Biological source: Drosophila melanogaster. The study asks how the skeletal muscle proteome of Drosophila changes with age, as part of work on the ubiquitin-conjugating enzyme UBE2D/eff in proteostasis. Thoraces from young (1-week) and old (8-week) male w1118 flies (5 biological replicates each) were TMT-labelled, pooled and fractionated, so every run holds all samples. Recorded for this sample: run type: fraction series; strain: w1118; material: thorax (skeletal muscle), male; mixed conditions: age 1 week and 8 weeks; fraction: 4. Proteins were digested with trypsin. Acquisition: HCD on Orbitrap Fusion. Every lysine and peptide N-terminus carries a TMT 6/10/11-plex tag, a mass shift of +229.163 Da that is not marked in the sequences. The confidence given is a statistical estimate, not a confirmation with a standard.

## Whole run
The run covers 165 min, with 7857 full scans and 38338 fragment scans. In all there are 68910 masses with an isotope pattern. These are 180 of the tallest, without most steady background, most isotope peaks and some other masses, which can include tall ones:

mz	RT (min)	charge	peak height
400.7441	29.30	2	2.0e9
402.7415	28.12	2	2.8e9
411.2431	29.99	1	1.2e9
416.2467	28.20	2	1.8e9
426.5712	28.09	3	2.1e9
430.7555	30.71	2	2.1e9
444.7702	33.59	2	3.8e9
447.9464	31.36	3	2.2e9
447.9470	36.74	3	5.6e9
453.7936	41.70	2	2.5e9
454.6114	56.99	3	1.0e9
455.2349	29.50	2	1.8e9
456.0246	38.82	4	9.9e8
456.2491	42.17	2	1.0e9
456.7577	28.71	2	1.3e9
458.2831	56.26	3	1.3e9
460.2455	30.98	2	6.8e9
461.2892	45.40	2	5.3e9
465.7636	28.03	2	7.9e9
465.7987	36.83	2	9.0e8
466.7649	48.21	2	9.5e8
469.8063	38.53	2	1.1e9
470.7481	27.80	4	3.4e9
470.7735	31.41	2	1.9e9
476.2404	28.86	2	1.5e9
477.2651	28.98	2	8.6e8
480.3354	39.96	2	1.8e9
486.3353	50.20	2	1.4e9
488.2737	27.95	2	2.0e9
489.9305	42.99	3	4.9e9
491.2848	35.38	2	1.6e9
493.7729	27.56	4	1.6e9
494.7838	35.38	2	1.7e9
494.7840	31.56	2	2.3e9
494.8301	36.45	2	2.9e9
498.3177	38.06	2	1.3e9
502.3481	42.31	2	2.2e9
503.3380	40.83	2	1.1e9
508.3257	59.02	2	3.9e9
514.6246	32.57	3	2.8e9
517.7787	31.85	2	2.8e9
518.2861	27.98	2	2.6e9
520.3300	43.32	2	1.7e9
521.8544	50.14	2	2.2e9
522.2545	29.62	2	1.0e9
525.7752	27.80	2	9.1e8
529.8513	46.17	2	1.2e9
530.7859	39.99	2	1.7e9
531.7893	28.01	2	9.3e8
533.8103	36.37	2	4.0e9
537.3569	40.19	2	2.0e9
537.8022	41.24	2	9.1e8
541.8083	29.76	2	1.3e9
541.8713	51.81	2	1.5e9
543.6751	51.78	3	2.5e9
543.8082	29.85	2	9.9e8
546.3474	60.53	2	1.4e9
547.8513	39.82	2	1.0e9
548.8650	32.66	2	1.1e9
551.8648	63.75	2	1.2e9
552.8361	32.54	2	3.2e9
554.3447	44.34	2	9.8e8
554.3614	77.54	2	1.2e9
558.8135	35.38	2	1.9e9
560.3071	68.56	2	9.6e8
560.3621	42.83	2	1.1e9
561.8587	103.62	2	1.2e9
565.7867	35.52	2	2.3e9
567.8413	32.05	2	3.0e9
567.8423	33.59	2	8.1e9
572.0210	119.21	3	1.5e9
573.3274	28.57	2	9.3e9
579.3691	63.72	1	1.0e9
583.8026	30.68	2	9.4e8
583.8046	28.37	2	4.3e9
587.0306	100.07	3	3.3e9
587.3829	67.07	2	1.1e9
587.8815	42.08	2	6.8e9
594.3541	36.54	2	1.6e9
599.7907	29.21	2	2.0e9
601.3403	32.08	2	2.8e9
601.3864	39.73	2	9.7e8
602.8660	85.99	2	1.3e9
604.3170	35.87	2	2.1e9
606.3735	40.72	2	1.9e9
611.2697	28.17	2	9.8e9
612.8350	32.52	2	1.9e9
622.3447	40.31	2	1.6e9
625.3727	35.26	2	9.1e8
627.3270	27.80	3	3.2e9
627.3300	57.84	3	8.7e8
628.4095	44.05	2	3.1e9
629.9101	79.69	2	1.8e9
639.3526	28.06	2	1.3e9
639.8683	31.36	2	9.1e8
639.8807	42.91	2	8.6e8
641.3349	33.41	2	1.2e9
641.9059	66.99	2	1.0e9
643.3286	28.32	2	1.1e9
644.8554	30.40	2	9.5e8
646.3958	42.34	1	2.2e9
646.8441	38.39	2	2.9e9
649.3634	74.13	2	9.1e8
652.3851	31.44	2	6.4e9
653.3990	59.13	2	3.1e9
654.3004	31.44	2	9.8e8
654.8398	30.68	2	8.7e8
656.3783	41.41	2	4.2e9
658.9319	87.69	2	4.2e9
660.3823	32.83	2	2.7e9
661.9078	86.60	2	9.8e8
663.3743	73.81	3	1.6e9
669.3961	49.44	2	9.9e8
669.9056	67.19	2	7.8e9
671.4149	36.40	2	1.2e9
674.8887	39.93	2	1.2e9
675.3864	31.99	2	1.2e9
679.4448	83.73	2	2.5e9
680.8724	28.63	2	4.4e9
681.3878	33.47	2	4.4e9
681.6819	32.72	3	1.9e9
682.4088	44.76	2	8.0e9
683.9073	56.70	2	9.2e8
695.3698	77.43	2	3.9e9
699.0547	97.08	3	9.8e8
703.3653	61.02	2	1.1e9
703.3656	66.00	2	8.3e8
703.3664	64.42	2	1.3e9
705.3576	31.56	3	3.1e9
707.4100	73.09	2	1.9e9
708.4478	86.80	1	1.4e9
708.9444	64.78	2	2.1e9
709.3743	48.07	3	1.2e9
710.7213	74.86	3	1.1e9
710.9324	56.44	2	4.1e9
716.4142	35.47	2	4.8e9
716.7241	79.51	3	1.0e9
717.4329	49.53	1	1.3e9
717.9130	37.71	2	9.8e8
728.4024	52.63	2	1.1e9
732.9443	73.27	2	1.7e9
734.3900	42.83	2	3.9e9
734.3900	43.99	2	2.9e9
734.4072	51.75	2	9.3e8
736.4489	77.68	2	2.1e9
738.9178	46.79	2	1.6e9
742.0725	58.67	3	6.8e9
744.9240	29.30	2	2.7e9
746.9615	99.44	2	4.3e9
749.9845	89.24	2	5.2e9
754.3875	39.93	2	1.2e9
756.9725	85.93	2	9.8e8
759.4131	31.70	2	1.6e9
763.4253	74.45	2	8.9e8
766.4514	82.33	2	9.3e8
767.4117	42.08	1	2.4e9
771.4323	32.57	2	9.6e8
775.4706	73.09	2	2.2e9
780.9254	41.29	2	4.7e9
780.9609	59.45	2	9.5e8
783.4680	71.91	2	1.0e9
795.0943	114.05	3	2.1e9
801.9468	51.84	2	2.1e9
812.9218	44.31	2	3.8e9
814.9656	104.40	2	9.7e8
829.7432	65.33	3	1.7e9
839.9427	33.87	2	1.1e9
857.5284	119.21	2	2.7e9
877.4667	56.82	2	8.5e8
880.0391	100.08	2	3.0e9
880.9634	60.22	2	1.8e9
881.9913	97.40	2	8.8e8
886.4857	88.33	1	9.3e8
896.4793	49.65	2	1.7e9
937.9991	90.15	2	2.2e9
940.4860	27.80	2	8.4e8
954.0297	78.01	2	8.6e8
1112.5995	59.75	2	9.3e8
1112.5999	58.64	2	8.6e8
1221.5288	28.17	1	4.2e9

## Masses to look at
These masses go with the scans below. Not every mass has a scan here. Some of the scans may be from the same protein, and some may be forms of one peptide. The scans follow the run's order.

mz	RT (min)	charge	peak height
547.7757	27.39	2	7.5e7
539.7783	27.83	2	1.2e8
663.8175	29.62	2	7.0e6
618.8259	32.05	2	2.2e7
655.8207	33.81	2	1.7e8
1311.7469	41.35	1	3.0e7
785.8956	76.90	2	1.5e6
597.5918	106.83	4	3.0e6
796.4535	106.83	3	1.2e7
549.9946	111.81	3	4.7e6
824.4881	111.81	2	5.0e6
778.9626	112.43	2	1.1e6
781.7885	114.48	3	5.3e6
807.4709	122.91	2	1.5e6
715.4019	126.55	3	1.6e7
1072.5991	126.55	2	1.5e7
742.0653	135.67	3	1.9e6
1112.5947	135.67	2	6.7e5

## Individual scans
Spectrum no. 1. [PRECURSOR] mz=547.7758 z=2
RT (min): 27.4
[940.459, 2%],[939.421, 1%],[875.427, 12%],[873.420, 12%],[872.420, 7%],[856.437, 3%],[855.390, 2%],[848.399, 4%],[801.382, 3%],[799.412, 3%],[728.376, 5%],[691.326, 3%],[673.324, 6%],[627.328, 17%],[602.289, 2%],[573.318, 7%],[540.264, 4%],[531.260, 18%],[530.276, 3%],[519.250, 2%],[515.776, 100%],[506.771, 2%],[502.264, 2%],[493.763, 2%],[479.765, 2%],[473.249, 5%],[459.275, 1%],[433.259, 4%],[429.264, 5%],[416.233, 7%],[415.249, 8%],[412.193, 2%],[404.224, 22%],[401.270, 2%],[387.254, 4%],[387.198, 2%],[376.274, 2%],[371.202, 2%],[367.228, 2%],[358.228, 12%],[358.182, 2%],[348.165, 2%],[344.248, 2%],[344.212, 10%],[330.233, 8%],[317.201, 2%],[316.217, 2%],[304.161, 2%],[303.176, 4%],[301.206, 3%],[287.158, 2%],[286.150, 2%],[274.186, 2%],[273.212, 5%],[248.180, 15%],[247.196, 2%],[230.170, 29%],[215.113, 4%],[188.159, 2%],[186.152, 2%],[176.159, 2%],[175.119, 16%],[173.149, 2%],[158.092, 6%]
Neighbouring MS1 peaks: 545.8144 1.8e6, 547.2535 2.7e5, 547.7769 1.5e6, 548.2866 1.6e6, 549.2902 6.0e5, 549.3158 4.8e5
Explained peaks: y1 at 175.119 | y3 at 303.176 | y4 at 404.224 | y5 at 519.250 | b1 at 358.228 | b2 at 429.264 | b4 at 691.326 | y1-NH3 at 158.092 | y2-NH3 at 215.113 | y3-NH3 at 286.150 | y4-NH3 at 387.198 | y6-CH4SO at 602.289 | y7-CH4SO at 673.324 | b4-CH4SO at 627.328 | b5-CH4SO at 728.376 | b6-CH4SO at 799.412 | b7-CH4SO at 856.437 | a1 at 330.233 | a2 at 401.270 | precursor-CH4SO²⁺ at 515.776 | whole tag at 230.170
Assignment: QAM(+15.99)DTAGR
Probability correct: 99%
Other candidates: none in contention
Protein: LD44814p (CG11980, Q8MQQ5)

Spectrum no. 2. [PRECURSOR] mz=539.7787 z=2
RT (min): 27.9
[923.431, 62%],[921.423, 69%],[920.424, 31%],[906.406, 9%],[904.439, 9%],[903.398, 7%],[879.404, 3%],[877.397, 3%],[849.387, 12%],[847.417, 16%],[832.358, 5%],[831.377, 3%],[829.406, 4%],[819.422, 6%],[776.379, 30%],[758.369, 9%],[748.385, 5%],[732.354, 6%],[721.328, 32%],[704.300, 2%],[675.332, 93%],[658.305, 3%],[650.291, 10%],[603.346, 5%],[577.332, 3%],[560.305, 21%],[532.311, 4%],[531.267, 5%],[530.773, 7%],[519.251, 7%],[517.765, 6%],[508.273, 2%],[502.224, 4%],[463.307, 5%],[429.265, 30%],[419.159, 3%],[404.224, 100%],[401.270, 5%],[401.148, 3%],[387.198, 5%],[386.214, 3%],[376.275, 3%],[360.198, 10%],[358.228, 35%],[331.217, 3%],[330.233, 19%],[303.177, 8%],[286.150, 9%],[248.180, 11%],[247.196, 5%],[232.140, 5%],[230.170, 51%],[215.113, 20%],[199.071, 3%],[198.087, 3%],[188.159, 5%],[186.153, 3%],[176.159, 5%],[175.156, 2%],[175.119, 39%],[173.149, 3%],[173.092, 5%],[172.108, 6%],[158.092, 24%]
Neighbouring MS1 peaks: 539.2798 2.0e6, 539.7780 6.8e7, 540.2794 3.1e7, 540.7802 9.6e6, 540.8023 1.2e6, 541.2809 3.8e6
Compared with scan 1, this peptide measures about 15.99 Da lighter. The peaks in common include scan 1's b1, b2, y1, y3, y4 and y5. Moved by the same mass: that scan's b4 to 675.332.
Explained peaks: y1 at 175.119 | y2 at 232.140 | y3 at 303.177 | y4 at 404.224 | y5 at 519.251 | y6 at 650.291 | y7 at 721.328 | b1 at 358.228 | b2 at 429.265 | b3 at 560.305 | b4 at 675.332 | b5 at 776.379 | b6 at 847.417 | b7 at 904.439 | y1-NH3 at 158.092 | y2-NH3 at 215.113 | y3-NH3 at 286.150 | y4-H2O at 386.214 | y4-NH3 at 387.198 | y5-NH3 at 502.224 | y7-NH3 at 704.300 | b4-NH3 at 658.305 | b5-H2O at 758.369 | b6-H2O at 829.406 | a1 at 330.233 | a2 at 401.270 | a3 at 532.311 | a5 at 748.385 | a6 at 819.422 | precursor-H2O²⁺ at 530.773 | precursor-NH3²⁺ at 531.267 | int(TA) at 173.092 | int(AMDT) at 419.159 | whole tag at 230.170
Assignment: QAMDTAGR
Probability correct: 99%
Other candidates: none in contention
Protein: LD44814p (CG11980, Q8MQQ5)

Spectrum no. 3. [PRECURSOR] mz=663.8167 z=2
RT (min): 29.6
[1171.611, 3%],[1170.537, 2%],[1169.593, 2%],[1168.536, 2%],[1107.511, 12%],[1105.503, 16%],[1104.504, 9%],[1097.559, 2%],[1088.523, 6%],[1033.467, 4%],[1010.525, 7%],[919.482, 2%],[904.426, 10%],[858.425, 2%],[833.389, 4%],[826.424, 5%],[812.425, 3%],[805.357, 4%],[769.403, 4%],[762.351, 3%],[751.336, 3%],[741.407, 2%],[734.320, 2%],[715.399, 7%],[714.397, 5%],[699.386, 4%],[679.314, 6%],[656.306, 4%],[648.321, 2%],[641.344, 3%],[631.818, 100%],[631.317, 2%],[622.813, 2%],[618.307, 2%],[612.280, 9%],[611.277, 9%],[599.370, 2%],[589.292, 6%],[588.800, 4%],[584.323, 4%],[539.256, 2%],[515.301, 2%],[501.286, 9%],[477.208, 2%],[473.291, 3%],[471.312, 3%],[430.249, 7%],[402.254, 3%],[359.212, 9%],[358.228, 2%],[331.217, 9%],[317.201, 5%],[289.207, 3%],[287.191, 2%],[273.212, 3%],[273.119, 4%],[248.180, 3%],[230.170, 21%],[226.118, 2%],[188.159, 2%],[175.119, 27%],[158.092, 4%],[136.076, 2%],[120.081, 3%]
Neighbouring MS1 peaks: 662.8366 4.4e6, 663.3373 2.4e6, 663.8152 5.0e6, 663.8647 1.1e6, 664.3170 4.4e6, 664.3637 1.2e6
Explained peaks: y1 at 175.119 | y6 at 679.314 | b1 at 359.212 | b2 at 430.249 | b3 at 501.286 | b4 at 648.321 | y1-NH3 at 158.092 | y2-NH3 at 273.119 | y4-NH3 at 477.208 | y7-CH4SO at 762.351 | y8-CH4SO at 833.389 | y9-CH4SO at 904.426 | b4-CH4SO at 584.323 | b5-CH4SO at 641.344 | b6-CH4SO at 769.403 | b7-CH4SO at 826.424 | b9-CH4SO at 1088.523 | a1 at 331.217 | a2 at 402.254 | a3 at 473.291 | precursor-CH4SO²⁺ at 631.818 | immonium F at 120.081 | whole tag at 230.170
Assignment: EAAM(+15.99)GQGFDR
Probability correct: 99%
Other candidates: none in contention
Protein: SD01848p (CPT2, Q8MQY1)

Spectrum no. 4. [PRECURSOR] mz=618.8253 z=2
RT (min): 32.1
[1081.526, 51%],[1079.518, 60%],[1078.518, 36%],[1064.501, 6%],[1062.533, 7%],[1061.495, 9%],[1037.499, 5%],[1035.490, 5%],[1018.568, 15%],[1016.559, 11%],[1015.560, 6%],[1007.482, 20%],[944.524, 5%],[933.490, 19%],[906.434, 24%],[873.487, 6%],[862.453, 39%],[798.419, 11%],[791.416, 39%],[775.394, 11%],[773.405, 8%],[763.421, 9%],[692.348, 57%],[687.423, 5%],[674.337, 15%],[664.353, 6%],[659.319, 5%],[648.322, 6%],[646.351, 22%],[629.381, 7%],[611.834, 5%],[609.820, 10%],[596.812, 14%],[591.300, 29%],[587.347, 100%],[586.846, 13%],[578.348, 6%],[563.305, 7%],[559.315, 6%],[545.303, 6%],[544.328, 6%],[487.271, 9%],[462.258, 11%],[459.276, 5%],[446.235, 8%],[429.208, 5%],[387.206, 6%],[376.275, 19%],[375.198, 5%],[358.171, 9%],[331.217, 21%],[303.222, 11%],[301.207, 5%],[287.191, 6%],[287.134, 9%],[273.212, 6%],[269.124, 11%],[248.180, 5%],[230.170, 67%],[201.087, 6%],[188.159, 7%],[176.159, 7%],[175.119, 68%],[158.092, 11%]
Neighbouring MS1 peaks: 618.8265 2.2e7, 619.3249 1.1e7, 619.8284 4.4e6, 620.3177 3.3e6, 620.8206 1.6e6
Explained peaks: y1 at 175.119 | y3 at 375.198 | y4 at 446.235 | y5 at 545.303 | y6 at 646.351 | y7 at 775.394 | y8 at 906.434 | b1 at 331.217 | b2 at 462.258 | b3 at 591.300 | b4 at 692.348 | b5 at 791.416 | b6 at 862.453 | b7 at 933.490 | b8 at 1062.533 | y1-NH3 at 158.092 | y2-NH3 at 287.134 | y3-NH3 at 358.171 | y4-NH3 at 429.208 | b4-H2O at 674.337 | b5-H2O at 773.405 | a1 at 303.222 | a3 at 563.305 | a4 at 664.353 | a5 at 763.421 | precursor-H2O²⁺ at 609.820 | int(AE) at 201.087 | whole tag at 230.170
Assignment: TMETVAAER
Probability correct: 99%
Other candidates: none in contention
Protein: I[[h]] channel, isoform E (Ih, A1Z9N7)

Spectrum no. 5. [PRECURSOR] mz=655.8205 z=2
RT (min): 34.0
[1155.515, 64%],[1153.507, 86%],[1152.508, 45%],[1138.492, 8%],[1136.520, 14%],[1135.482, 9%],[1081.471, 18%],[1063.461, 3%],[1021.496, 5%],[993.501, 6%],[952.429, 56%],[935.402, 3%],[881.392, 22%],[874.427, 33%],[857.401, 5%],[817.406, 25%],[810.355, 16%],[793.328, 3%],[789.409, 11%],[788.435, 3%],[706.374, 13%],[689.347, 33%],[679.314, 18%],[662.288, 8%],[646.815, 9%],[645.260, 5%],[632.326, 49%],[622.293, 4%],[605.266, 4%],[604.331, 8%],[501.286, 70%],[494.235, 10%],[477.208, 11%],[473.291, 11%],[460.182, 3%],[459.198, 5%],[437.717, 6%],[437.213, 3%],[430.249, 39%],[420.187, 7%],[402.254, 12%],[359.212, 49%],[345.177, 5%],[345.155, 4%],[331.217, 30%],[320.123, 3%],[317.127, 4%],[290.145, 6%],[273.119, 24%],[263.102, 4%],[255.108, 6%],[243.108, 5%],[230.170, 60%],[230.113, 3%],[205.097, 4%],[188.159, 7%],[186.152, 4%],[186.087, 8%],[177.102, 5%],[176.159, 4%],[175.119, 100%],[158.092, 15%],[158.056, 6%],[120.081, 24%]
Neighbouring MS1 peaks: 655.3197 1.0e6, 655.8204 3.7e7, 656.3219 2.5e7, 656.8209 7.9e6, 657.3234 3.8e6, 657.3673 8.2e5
Against scan 3, this peptide measures about 15.99 Da lighter. The peaks in common include scan 3's b1, b2, b3, y1 and y6. Moved by the same mass: that scan's b4 to 632.326.
Explained peaks: y1 at 175.119 | y2 at 290.145 | y3 at 437.213 | y4 at 494.235 | y5 at 622.293 | y6 at 679.314 | y7 at 810.355 | y8 at 881.392 | y9 at 952.429 | b1 at 359.212 | b2 at 430.249 | b3 at 501.286 | b4 at 632.326 | b5 at 689.347 | b6 at 817.406 | b7 at 874.427 | b8 at 1021.496 | b9 at 1136.520 | y1-NH3 at 158.092 | y2-NH3 at 273.119 | y3-NH3 at 420.187 | y4-NH3 at 477.208 | y5-NH3 at 605.266 | y6-NH3 at 662.288 | y7-NH3 at 793.328 | y9-NH3 at 935.402 | b7-NH3 at 857.401 | a1 at 331.217 | a2 at 402.254 | a3 at 473.291 | a4 at 604.331 | a6 at 789.409 | a8 at 993.501 | precursor-H2O²⁺ at 646.815 | int(GF-CO) at 177.102 | int(GQ) at 186.087 | int(GF) at 205.097 | int(GQG) at 243.108 | int(FD) at 263.102 | int(MGQ) at 317.127 | int(GFD) at 320.123 | immonium F at 120.081 | whole tag at 230.170
Assignment: EAAMGQGFDR
Probability correct: 99%
Other candidates: none in contention
Protein: SD01848p (CPT2, Q8MQY1)

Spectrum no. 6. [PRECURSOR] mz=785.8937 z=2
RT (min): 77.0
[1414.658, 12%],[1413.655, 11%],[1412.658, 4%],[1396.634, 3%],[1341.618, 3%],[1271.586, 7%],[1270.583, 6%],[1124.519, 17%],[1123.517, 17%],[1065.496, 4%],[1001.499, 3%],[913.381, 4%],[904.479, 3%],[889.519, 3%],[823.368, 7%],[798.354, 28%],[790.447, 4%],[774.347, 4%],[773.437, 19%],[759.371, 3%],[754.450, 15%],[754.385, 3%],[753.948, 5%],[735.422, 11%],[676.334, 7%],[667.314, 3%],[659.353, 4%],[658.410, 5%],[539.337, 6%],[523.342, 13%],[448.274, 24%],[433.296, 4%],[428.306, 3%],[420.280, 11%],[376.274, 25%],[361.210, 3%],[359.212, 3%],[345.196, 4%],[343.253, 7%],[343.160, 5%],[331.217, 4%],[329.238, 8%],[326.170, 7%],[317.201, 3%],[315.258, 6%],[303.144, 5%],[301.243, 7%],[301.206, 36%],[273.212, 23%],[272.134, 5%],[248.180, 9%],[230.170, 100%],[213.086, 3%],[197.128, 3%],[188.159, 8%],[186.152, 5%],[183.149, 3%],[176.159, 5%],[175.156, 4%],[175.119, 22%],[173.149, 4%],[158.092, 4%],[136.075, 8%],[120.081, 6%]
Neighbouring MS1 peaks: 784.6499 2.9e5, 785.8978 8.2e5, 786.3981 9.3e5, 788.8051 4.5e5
Explained peaks: y1 at 175.119 | y5 at 667.314 | y6 at 798.354 | y7 at 913.381 | y9 at 1123.517 | y10 at 1270.583 | b1 at 301.206 | b2 at 448.274 | b4 at 658.410 | b5 at 773.437 | b6 at 904.479 | y1-NH3 at 158.092 | y2-NH3 at 272.134 | a1 at 273.212 | a2 at 420.280 | int(PLD) at 326.170 | immonium F at 120.081 | immonium Y at 136.075 | whole tag at 230.170 | y9+i at 1124.519 | y10+i at 1271.586
Assignment: AFPLDMSQYNR
Probability correct: 99%
Other candidates: none in contention
Protein: SD01848p (CPT2, Q8MQY1)

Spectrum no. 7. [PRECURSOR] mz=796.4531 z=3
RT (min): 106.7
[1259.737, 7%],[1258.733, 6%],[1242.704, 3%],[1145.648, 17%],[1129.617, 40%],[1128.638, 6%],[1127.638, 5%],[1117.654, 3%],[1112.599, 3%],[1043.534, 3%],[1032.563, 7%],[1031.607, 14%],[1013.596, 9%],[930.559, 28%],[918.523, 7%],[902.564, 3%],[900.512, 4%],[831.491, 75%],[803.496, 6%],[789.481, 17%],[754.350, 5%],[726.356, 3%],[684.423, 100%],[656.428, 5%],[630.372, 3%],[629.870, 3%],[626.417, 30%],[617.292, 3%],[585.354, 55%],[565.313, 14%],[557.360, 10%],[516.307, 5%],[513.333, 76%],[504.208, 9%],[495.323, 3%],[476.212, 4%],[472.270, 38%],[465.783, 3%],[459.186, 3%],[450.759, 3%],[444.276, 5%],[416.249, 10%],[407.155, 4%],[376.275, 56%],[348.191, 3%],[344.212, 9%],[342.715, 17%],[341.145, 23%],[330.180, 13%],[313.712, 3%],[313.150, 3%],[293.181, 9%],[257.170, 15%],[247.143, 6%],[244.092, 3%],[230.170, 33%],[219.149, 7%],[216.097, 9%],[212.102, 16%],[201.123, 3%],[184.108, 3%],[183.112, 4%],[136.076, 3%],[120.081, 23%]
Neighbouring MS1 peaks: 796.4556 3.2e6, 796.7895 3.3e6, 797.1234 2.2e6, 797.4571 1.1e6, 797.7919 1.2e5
Explained peaks: y1 at 376.275 | y2 at 513.333 | y2²⁺ at 257.170 | y3 at 626.417 | y3²⁺ at 313.712 | y4 at 789.481 | y5 at 918.523 | y6 at 1032.563 | y7 at 1129.617 | y7²⁺ at 565.313 | y8 at 1242.704 | b1 at 344.212 | b2 at 472.270 | b3 at 585.354 | b4 at 684.423 | b5 at 831.491 | b6 at 930.559 | b7 at 1031.607 | b8 at 1145.648 | b9 at 1258.733 | y2-H2O at 495.323 | y5-H2O at 900.512 | y5-H2O²⁺ at 450.759 | y7-NH3 at 1112.599 | b7-H2O at 1013.596 | b8-H2O at 1127.638 | a2 at 444.276 | a3 at 557.360 | a4 at 656.428 | a5 at 803.496 | a6 at 902.564 | a8 at 1117.654 | int(VT-H2O) at 183.112 | int(PN-CO) at 184.108 | int(VT) at 201.123 | int(PN) at 212.102 | int(TN) at 216.097 | int(VF-CO) at 219.149 | int(NE) at 244.092 | int(VF) at 247.143 | int(FVT-H2O) at 330.180 | int(PNE) at 341.145 | int(FVT) at 348.191 | int(NEY) at 407.155 | int(PNEY) at 504.208 | int(PNEYL) at 617.292 | int(PNEYLH) at 754.350 | immonium F at 120.081 | immonium Y at 136.076 | whole tag at 230.170 | b8-H2O+i at 1128.638 | b9+i at 1259.737
Assignment: NQIVFVTNLPNEYLHK
Probability correct: 99%
Other candidates: none in contention
Protein: DNA-binding protein modulo (mod, P13469)

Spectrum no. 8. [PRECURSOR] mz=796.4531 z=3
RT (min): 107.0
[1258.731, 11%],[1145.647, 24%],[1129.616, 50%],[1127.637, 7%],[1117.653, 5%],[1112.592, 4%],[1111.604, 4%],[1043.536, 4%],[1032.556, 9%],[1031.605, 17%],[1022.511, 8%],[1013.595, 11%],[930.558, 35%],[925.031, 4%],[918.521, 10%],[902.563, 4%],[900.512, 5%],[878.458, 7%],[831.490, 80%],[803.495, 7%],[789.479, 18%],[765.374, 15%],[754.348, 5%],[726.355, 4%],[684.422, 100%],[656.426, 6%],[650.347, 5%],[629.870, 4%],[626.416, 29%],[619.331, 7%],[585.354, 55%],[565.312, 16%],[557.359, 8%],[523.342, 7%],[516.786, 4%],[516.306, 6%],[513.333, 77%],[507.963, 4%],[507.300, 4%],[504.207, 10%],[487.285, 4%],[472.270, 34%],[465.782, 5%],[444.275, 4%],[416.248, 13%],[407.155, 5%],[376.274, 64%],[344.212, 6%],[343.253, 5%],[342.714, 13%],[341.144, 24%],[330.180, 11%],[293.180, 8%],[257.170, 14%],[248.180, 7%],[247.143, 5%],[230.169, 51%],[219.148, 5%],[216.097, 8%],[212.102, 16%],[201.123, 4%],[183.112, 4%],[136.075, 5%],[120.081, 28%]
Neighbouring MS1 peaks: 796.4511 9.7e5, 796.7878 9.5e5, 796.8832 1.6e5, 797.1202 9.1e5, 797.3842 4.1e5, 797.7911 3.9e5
The same precursor as scan 7 and at about the same time. The peaks in common include that scan's y2, y2²⁺, y3, y4, y5, y6, y7 and y7²⁺.
Explained peaks: y1 at 376.274 | y2 at 513.333 | y2²⁺ at 257.170 | y3 at 626.416 | y4 at 789.479 | y5 at 918.521 | y6 at 1032.556 | y6²⁺ at 516.786 | y7 at 1129.616 | y7²⁺ at 565.312 | b1 at 344.212 | b2 at 472.270 | b3 at 585.354 | b4 at 684.422 | b5 at 831.490 | b6 at 930.558 | b7 at 1031.605 | b8 at 1145.647 | b9 at 1258.731 | y5-H2O at 900.512 | y7-H2O at 1111.604 | y7-NH3 at 1112.592 | b7-H2O at 1013.595 | b8-H2O at 1127.637 | a2 at 444.275 | a3 at 557.359 | a4 at 656.426 | a5 at 803.495 | a6 at 902.563 | a8 at 1117.653 | int(VT-H2O) at 183.112 | int(VT) at 201.123 | int(PN) at 212.102 | int(TN) at 216.097 | int(VF-CO) at 219.148 | int(VF) at 247.143 | int(PNE) at 341.144 | int(NEY) at 407.155 | int(PNEY) at 504.207 | int(PNEYLH) at 754.348 | immonium F at 120.081 | immonium Y at 136.075 | whole tag at 230.169
Assignment: NQIVFVTNLPNEYLHK
Probability correct: 99%
Other candidates: none in contention
Protein: DNA-binding protein modulo (mod, P13469)

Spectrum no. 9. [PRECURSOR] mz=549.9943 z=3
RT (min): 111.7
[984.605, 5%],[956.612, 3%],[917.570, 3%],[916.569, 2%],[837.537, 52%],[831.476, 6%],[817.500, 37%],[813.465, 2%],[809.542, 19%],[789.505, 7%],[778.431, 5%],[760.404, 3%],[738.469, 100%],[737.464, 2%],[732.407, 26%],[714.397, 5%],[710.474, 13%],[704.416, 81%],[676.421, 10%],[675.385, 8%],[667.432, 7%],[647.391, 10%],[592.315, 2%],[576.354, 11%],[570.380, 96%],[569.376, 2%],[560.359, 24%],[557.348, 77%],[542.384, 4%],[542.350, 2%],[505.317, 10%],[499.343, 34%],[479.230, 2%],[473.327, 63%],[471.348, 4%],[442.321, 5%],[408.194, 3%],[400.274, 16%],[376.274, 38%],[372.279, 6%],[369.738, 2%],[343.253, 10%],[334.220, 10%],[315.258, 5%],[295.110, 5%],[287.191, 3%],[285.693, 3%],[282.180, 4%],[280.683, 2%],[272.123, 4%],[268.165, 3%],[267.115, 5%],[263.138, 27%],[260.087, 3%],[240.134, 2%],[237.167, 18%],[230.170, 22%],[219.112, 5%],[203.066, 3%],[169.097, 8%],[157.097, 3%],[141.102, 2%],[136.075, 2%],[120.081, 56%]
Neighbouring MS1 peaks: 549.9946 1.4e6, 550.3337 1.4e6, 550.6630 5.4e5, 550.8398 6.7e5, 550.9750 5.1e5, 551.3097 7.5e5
Explained peaks: y1 at 376.274 | y2 at 473.327 | y2²⁺ at 237.167 | y3 at 560.359 | y3²⁺ at 280.683 | y4 at 675.385 | y5 at 732.407 | y6 at 831.476 | b1 at 343.253 | b2 at 442.321 | b3 at 557.348 | b4 at 704.416 | b5 at 817.500 | b6 at 916.569 | y3-H2O at 542.350 | y5-H2O at 714.397 | y6-H2O at 813.465 | a1 at 315.258 | a4 at 676.421 | a5 at 789.505 | int(VG) at 157.097 | int(DS) at 203.066 | int(GDS) at 260.087 | int(VGD) at 272.123 | immonium F at 120.081 | whole tag at 230.170
Assignment: IVDFIVGDSPK
Probability correct: 99%
Other candidates: none in contention
Protein: Endoplasmic reticulum junction formation protein lunapark (Lnpk, Q7K2N0)

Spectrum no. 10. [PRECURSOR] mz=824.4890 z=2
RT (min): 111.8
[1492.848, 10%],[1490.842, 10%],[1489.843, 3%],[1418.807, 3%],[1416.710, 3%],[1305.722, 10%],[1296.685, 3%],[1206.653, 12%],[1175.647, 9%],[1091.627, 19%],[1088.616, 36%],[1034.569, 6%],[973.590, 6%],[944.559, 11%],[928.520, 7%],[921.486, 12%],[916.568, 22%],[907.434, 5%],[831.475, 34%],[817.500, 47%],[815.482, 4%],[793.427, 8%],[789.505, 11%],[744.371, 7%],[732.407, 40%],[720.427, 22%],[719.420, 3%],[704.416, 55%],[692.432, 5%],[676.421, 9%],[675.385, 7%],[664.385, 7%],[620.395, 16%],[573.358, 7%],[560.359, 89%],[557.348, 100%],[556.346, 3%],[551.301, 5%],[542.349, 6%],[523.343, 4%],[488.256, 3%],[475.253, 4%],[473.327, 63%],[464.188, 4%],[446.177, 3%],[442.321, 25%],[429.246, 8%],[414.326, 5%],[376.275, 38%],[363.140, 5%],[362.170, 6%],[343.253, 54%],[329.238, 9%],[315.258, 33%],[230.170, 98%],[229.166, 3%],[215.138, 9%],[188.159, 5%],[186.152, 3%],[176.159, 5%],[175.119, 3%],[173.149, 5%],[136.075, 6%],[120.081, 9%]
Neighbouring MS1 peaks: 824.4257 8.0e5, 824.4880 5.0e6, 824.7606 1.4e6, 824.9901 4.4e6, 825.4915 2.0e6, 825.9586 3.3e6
The same neutral mass as scan 9, in a different charge state and at about the same time. Shared peaks include that scan's b5, b6, y1, y2, y3, y4, y5 and y6.
Explained peaks: y1 at 376.275 | y2 at 473.327 | y3 at 560.359 | y4 at 675.385 | y5 at 732.407 | y6 at 831.475 | y7 at 944.559 | y8 at 1091.627 | y9 at 1206.653 | y10 at 1305.722 | b1 at 343.253 | b2 at 442.321 | b3 at 557.348 | b4 at 704.416 | b5 at 817.500 | b6 at 916.568 | b7 at 973.590 | b8 at 1088.616 | b9 at 1175.647 | y3-H2O at 542.349 | a1 at 315.258 | a2 at 414.326 | a4 at 676.421 | a5 at 789.505 | precursor-H2O²⁺ at 815.482 | int(VDF) at 362.170 | int(VDFI) at 475.253 | immonium F at 120.081 | whole tag at 230.170
Assignment: IVDFIVGDSPK
Probability correct: 99%
Other candidates: none in contention
Protein: Endoplasmic reticulum junction formation protein lunapark (Lnpk, Q7K2N0)
Apparently also in the isolation window: VPFFHAAGPEFDEVLVGQGAR, charge 3, m/z 824.77; its peaks: y1 at 175.119 | y5 at 488.256 | b3 at 573.358 | b4 at 720.427 | b6 at 928.520 | y13 at 1416.710

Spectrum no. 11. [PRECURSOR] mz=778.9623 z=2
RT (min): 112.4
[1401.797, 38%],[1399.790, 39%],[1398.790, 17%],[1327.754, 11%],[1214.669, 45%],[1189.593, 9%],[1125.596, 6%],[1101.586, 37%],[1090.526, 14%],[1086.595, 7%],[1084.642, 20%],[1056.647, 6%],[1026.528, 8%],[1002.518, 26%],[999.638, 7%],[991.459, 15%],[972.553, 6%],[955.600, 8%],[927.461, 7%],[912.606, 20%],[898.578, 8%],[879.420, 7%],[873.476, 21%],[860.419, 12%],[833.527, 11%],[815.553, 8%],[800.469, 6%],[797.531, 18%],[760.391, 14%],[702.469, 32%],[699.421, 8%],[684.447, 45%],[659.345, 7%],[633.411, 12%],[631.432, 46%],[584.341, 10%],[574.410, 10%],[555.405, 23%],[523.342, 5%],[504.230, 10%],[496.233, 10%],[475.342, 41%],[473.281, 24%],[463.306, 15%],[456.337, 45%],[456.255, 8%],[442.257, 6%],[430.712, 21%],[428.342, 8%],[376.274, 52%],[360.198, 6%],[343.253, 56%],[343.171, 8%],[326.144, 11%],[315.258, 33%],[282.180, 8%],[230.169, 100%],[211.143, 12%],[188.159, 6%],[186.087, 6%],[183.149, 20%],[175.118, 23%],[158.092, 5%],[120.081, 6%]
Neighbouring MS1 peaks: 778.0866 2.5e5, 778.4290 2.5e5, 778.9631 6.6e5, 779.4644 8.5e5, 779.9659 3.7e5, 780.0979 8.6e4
Explained peaks: y1 at 175.118 | y3 at 360.198 | y4 at 473.281 | y6 at 659.345 | y7 at 760.391 | y8 at 873.476 | y9 at 1002.518 | y10 at 1101.586 | y11 at 1214.669 | b1 at 343.253 | b2 at 456.337 | b3 at 555.405 | b4 at 684.447 | b5 at 797.531 | b6 at 898.578 | b7 at 955.600 | b8 at 1084.642 | y1-NH3 at 158.092 | y3-NH3 at 343.171 | y4-NH3 at 456.255 | a1 at 315.258 | a2 at 428.342 | a8 at 1056.647 | int(GQ) at 186.087 | whole tag at 230.169
Assignment: LLVEITGELGQR
Probability correct: 99%
Other candidates: none in contention
Protein: SD07650p (Argl, Q960C6)

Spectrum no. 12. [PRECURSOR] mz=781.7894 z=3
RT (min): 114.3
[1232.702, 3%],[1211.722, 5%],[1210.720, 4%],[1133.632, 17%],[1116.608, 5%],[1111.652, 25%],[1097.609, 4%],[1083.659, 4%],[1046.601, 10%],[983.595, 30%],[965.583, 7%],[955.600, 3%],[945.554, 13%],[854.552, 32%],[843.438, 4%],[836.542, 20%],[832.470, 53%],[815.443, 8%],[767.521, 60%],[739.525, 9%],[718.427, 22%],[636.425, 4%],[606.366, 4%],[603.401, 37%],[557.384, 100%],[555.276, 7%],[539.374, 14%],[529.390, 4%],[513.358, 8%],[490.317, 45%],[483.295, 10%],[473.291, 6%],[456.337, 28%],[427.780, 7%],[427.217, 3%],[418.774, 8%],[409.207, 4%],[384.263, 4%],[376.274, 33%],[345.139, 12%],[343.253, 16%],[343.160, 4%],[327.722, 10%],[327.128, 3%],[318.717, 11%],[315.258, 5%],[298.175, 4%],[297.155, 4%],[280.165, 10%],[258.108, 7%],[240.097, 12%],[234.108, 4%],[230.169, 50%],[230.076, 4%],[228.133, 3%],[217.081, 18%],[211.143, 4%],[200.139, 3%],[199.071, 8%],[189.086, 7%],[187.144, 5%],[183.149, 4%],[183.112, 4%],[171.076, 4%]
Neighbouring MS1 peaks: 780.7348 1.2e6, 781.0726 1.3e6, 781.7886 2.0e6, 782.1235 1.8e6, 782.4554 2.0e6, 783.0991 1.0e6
Explained peaks: y1 at 376.274 | y2 at 490.317 | y3 at 603.401 | y4 at 718.427 | y5 at 832.470 | y6 at 945.554 | y7 at 1046.601 | y8 at 1133.632 | y9 at 1232.702 | b1 at 343.253 | b2 at 456.337 | b3 at 557.384 | b5 at 767.521 | b6 at 854.552 | b7 at 983.595 | b8 at 1111.652 | b9 at 1210.720 | y5-NH3 at 815.443 | y8-NH3 at 1116.608 | b3-H2O at 539.374 | b4-H2O at 636.425 | b6-H2O at 836.542 | b7-H2O at 965.583 | a1 at 315.258 | a3 at 529.390 | a5 at 739.525 | a7 at 955.600 | a8 at 1083.659 | int(ST-H2O) at 171.076 | int(PL-CO) at 183.149 | int(ST) at 189.086 | int(SE-H2O) at 199.071 | int(QV-CO) at 200.139 | int(PL) at 211.143 | int(SE) at 217.081 | int(QV) at 228.133 | int(ND) at 230.076 | int(EQ-H2O) at 240.097 | int(EQ) at 258.108 | int(PLS-H2O) at 280.165 | int(PLS) at 298.175 | int(SEQ-H2O) at 327.128 | int(IND) at 343.160 | int(SEQ) at 345.139 | int(PLSE) at 427.217 | int(PLSEQ) at 555.276 | whole tag at 230.169 | b9+i at 1211.722
Assignment: LLTPLSEQVSTINDLNK
Probability correct: 99%
Other candidates: none in contention
Protein: Aminopeptidase (CG11955, Q95SR0)

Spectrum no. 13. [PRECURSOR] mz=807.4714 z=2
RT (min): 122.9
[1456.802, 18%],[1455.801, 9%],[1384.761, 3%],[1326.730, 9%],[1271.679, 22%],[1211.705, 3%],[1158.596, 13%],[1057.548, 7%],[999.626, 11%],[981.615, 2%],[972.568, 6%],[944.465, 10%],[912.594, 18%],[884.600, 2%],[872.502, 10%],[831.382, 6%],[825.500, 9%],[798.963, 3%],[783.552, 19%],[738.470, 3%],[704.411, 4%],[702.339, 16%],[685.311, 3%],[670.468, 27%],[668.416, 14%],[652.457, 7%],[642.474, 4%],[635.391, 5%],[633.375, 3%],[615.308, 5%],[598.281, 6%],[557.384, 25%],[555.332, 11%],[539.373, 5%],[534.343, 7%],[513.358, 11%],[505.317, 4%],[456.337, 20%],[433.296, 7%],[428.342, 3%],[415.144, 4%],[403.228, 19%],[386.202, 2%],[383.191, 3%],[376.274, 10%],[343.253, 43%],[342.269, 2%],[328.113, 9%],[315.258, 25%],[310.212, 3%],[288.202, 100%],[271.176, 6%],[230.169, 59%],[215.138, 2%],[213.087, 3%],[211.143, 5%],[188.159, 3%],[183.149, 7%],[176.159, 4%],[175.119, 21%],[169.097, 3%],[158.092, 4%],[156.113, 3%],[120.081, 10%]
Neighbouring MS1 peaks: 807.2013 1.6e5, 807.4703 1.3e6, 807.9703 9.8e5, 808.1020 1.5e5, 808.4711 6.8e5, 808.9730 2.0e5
Explained peaks: y1 at 175.119 | y2 at 288.202 | y3 at 403.228 | y5 at 615.308 | y6 at 702.339 | y7 at 831.382 | y8 at 944.465 | y9 at 1057.548 | y10 at 1158.596 | y11 at 1271.679 | b1 at 343.253 | b2 at 456.337 | b3 at 557.384 | b4 at 670.468 | b5 at 783.552 | b6 at 912.594 | b7 at 999.626 | b9 at 1211.705 | b10 at 1326.730 | y1-NH3 at 158.092 | y2-NH3 at 271.176 | y3-NH3 at 386.202 | y5-NH3 at 598.281 | y6-NH3 at 685.311 | b3-H2O at 539.373 | b4-H2O at 652.457 | b7-H2O at 981.615 | a1 at 315.258 | a2 at 428.342 | a4 at 642.474 | a6 at 884.600 | int(PD) at 213.087 | int(LT) at 215.138 | int(PDD) at 328.113 | int(SPDD) at 415.144 | whole tag at 230.169
Assignment: ILTLLESPDDLR
Probability correct: 99%
Other candidates: none in contention
Protein: Aminopeptidase (CG11955, Q95SR0)

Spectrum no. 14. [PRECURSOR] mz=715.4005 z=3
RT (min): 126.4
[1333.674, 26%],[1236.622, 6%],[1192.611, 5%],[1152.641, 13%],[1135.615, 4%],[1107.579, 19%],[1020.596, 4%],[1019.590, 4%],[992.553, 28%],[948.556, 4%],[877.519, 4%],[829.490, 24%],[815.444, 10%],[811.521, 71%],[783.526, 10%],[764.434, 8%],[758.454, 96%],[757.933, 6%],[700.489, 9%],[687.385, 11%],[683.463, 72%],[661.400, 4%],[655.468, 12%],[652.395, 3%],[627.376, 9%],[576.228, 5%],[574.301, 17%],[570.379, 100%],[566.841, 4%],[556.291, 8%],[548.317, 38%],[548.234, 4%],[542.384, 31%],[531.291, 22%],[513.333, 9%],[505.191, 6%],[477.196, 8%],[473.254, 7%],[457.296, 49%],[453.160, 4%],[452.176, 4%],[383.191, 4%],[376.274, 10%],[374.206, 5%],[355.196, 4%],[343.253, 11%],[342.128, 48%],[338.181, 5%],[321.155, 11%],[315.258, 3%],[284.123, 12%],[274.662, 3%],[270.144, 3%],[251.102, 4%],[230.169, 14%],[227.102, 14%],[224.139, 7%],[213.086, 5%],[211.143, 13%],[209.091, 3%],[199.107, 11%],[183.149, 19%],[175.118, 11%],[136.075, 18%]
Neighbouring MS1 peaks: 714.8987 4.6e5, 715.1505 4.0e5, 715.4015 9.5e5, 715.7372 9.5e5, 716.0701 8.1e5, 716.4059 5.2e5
Explained peaks: y1 at 175.118 | y2 at 338.181 | y4 at 548.317 | y4²⁺ at 274.662 | y5 at 661.400 | y6 at 758.454 | y7 at 829.490 | y8 at 992.553 | y9 at 1107.579 | y10 at 1236.622 | y11 at 1333.674 | b1 at 343.253 | b2 at 457.296 | b3 at 570.379 | b4 at 683.463 | b5 at 811.521 | b8 at 1152.641 | y2-NH3 at 321.155 | y4-NH3 at 531.291 | b7-NH3 at 1020.596 | b8-NH3 at 1135.615 | a1 at 315.258 | a3 at 542.384 | a4 at 655.468 | a5 at 783.526 | int(PI-CO) at 183.149 | int(PE-CO) at 199.107 | int(PE-H2O) at 209.091 | int(PI) at 211.143 | int(PE) at 227.102 | int(PED) at 342.128 | int(PIY) at 374.206 | int(PEDY) at 505.191 | int(PEDYA) at 576.228 | immonium Y at 136.075 | whole tag at 230.169
Assignment: LNLIQPEDYAPIPIYR
Probability correct: 99%
Other candidates: none in contention
Protein: 2-oxoisovalerate dehydrogenase subunit alpha (Bckdha, Q9VHB8)

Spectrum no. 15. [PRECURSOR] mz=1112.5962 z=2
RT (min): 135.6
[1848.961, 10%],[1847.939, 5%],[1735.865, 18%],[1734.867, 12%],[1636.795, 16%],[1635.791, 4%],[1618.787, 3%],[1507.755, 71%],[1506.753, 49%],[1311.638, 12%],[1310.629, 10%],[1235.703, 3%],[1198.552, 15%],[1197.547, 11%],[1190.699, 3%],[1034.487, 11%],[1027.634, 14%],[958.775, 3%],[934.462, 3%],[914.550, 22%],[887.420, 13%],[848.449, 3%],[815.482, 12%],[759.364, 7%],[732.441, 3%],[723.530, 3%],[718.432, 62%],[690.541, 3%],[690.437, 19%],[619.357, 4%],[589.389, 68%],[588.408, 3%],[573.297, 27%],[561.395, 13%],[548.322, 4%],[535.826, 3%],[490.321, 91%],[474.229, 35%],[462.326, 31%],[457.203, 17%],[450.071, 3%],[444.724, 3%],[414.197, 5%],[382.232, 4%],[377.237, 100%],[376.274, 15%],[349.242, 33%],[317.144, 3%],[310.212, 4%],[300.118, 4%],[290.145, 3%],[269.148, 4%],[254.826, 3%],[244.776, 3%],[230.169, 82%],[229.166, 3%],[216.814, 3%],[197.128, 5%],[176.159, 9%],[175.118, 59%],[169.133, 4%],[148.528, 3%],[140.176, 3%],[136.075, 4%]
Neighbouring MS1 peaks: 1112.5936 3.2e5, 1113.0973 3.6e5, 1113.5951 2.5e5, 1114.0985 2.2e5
Explained peaks: y1 at 175.118 | y2 at 290.145 | y4 at 474.229 | y5 at 573.297 | y7 at 759.364 | y9 at 887.420 | y10 at 1034.487 | y11 at 1197.547 | y12 at 1310.629 | y14 at 1506.753 | y15 at 1635.791 | y16 at 1734.867 | y17 at 1847.939 | b1 at 377.237 | b2 at 490.321 | b3 at 589.389 | b4 at 718.432 | b5 at 815.482 | b6 at 914.550 | b7 at 1027.634 | b8 at 1190.699 | y4-NH3 at 457.203 | a1 at 349.242 | a2 at 462.326 | a3 at 561.395 | a4 at 690.437 | int(PV-CO) at 169.133 | int(PV) at 197.128 | int(PSD) at 300.118 | int(PVI) at 310.212 | immonium Y at 136.075 | whole tag at 230.169 | y11+i at 1198.552 | y12+i at 1311.638 | y14+i at 1507.755 | y16+i at 1735.865
Assignment: FIVEPVIYFGAGEVPSDR
Probability correct: 99%
Other candidates: none in contention
Protein: Glutathione S transferase E11, isoform A (GstE11, Q7JVZ8)

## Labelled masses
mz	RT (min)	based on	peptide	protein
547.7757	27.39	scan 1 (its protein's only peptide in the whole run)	QAM(+15.99)DTAGR	LD44814p (Q8MQQ5) (rests on one peptide)
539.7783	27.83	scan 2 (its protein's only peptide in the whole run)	QAMDTAGR	LD44814p (Q8MQQ5) (rests on one peptide)
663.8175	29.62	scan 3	EAAM(+15.99)GQGFDR	CPT2
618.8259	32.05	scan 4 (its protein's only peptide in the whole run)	TMETVAAER	I[[h]] channel, isoform E (A1Z9N7) (rests on one peptide)
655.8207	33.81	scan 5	EAAMGQGFDR	CPT2
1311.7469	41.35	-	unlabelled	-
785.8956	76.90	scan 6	AFPLDMSQYNR	CPT2
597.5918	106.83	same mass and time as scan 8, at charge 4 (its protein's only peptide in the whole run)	NQIVFVTNLPNEYLHK	mod (rests on one peptide)
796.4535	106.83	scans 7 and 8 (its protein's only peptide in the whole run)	NQIVFVTNLPNEYLHK	mod (rests on one peptide)
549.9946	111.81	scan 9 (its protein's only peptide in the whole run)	IVDFIVGDSPK	Lnpk (rests on one peptide)
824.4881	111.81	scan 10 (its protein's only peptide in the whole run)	IVDFIVGDSPK	Lnpk (rests on one peptide)
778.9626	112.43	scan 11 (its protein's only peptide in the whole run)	LLVEITGELGQR	Argl (rests on one peptide)
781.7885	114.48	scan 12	LLTPLSEQVSTINDLNK	Aminopeptidase (Q95SR0)
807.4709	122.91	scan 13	ILTLLESPDDLR	Aminopeptidase (Q95SR0)
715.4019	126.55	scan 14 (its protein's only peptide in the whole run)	LNLIQPEDYAPIPIYR	Bckdha (rests on one peptide)
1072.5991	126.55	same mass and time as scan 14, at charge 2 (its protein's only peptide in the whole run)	LNLIQPEDYAPIPIYR	Bckdha (rests on one peptide)
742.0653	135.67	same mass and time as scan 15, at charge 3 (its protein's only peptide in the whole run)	FIVEPVIYFGAGEVPSDR	GstE11 (rests on one peptide)
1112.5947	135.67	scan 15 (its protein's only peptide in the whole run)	FIVEPVIYFGAGEVPSDR	GstE11 (rests on one peptide)

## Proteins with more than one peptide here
- Scans 3, 5 and 6: 2 peptides of SD01848p (CPT2, Q8MQY1). These scans cover residues 234-244 and 581-590 of its 696 residues.
- Scans 12 and 13: 2 peptides of Aminopeptidase (CG11955, Q95SR0). These scans cover residues 42-53 and 863-879 of its 927 residues.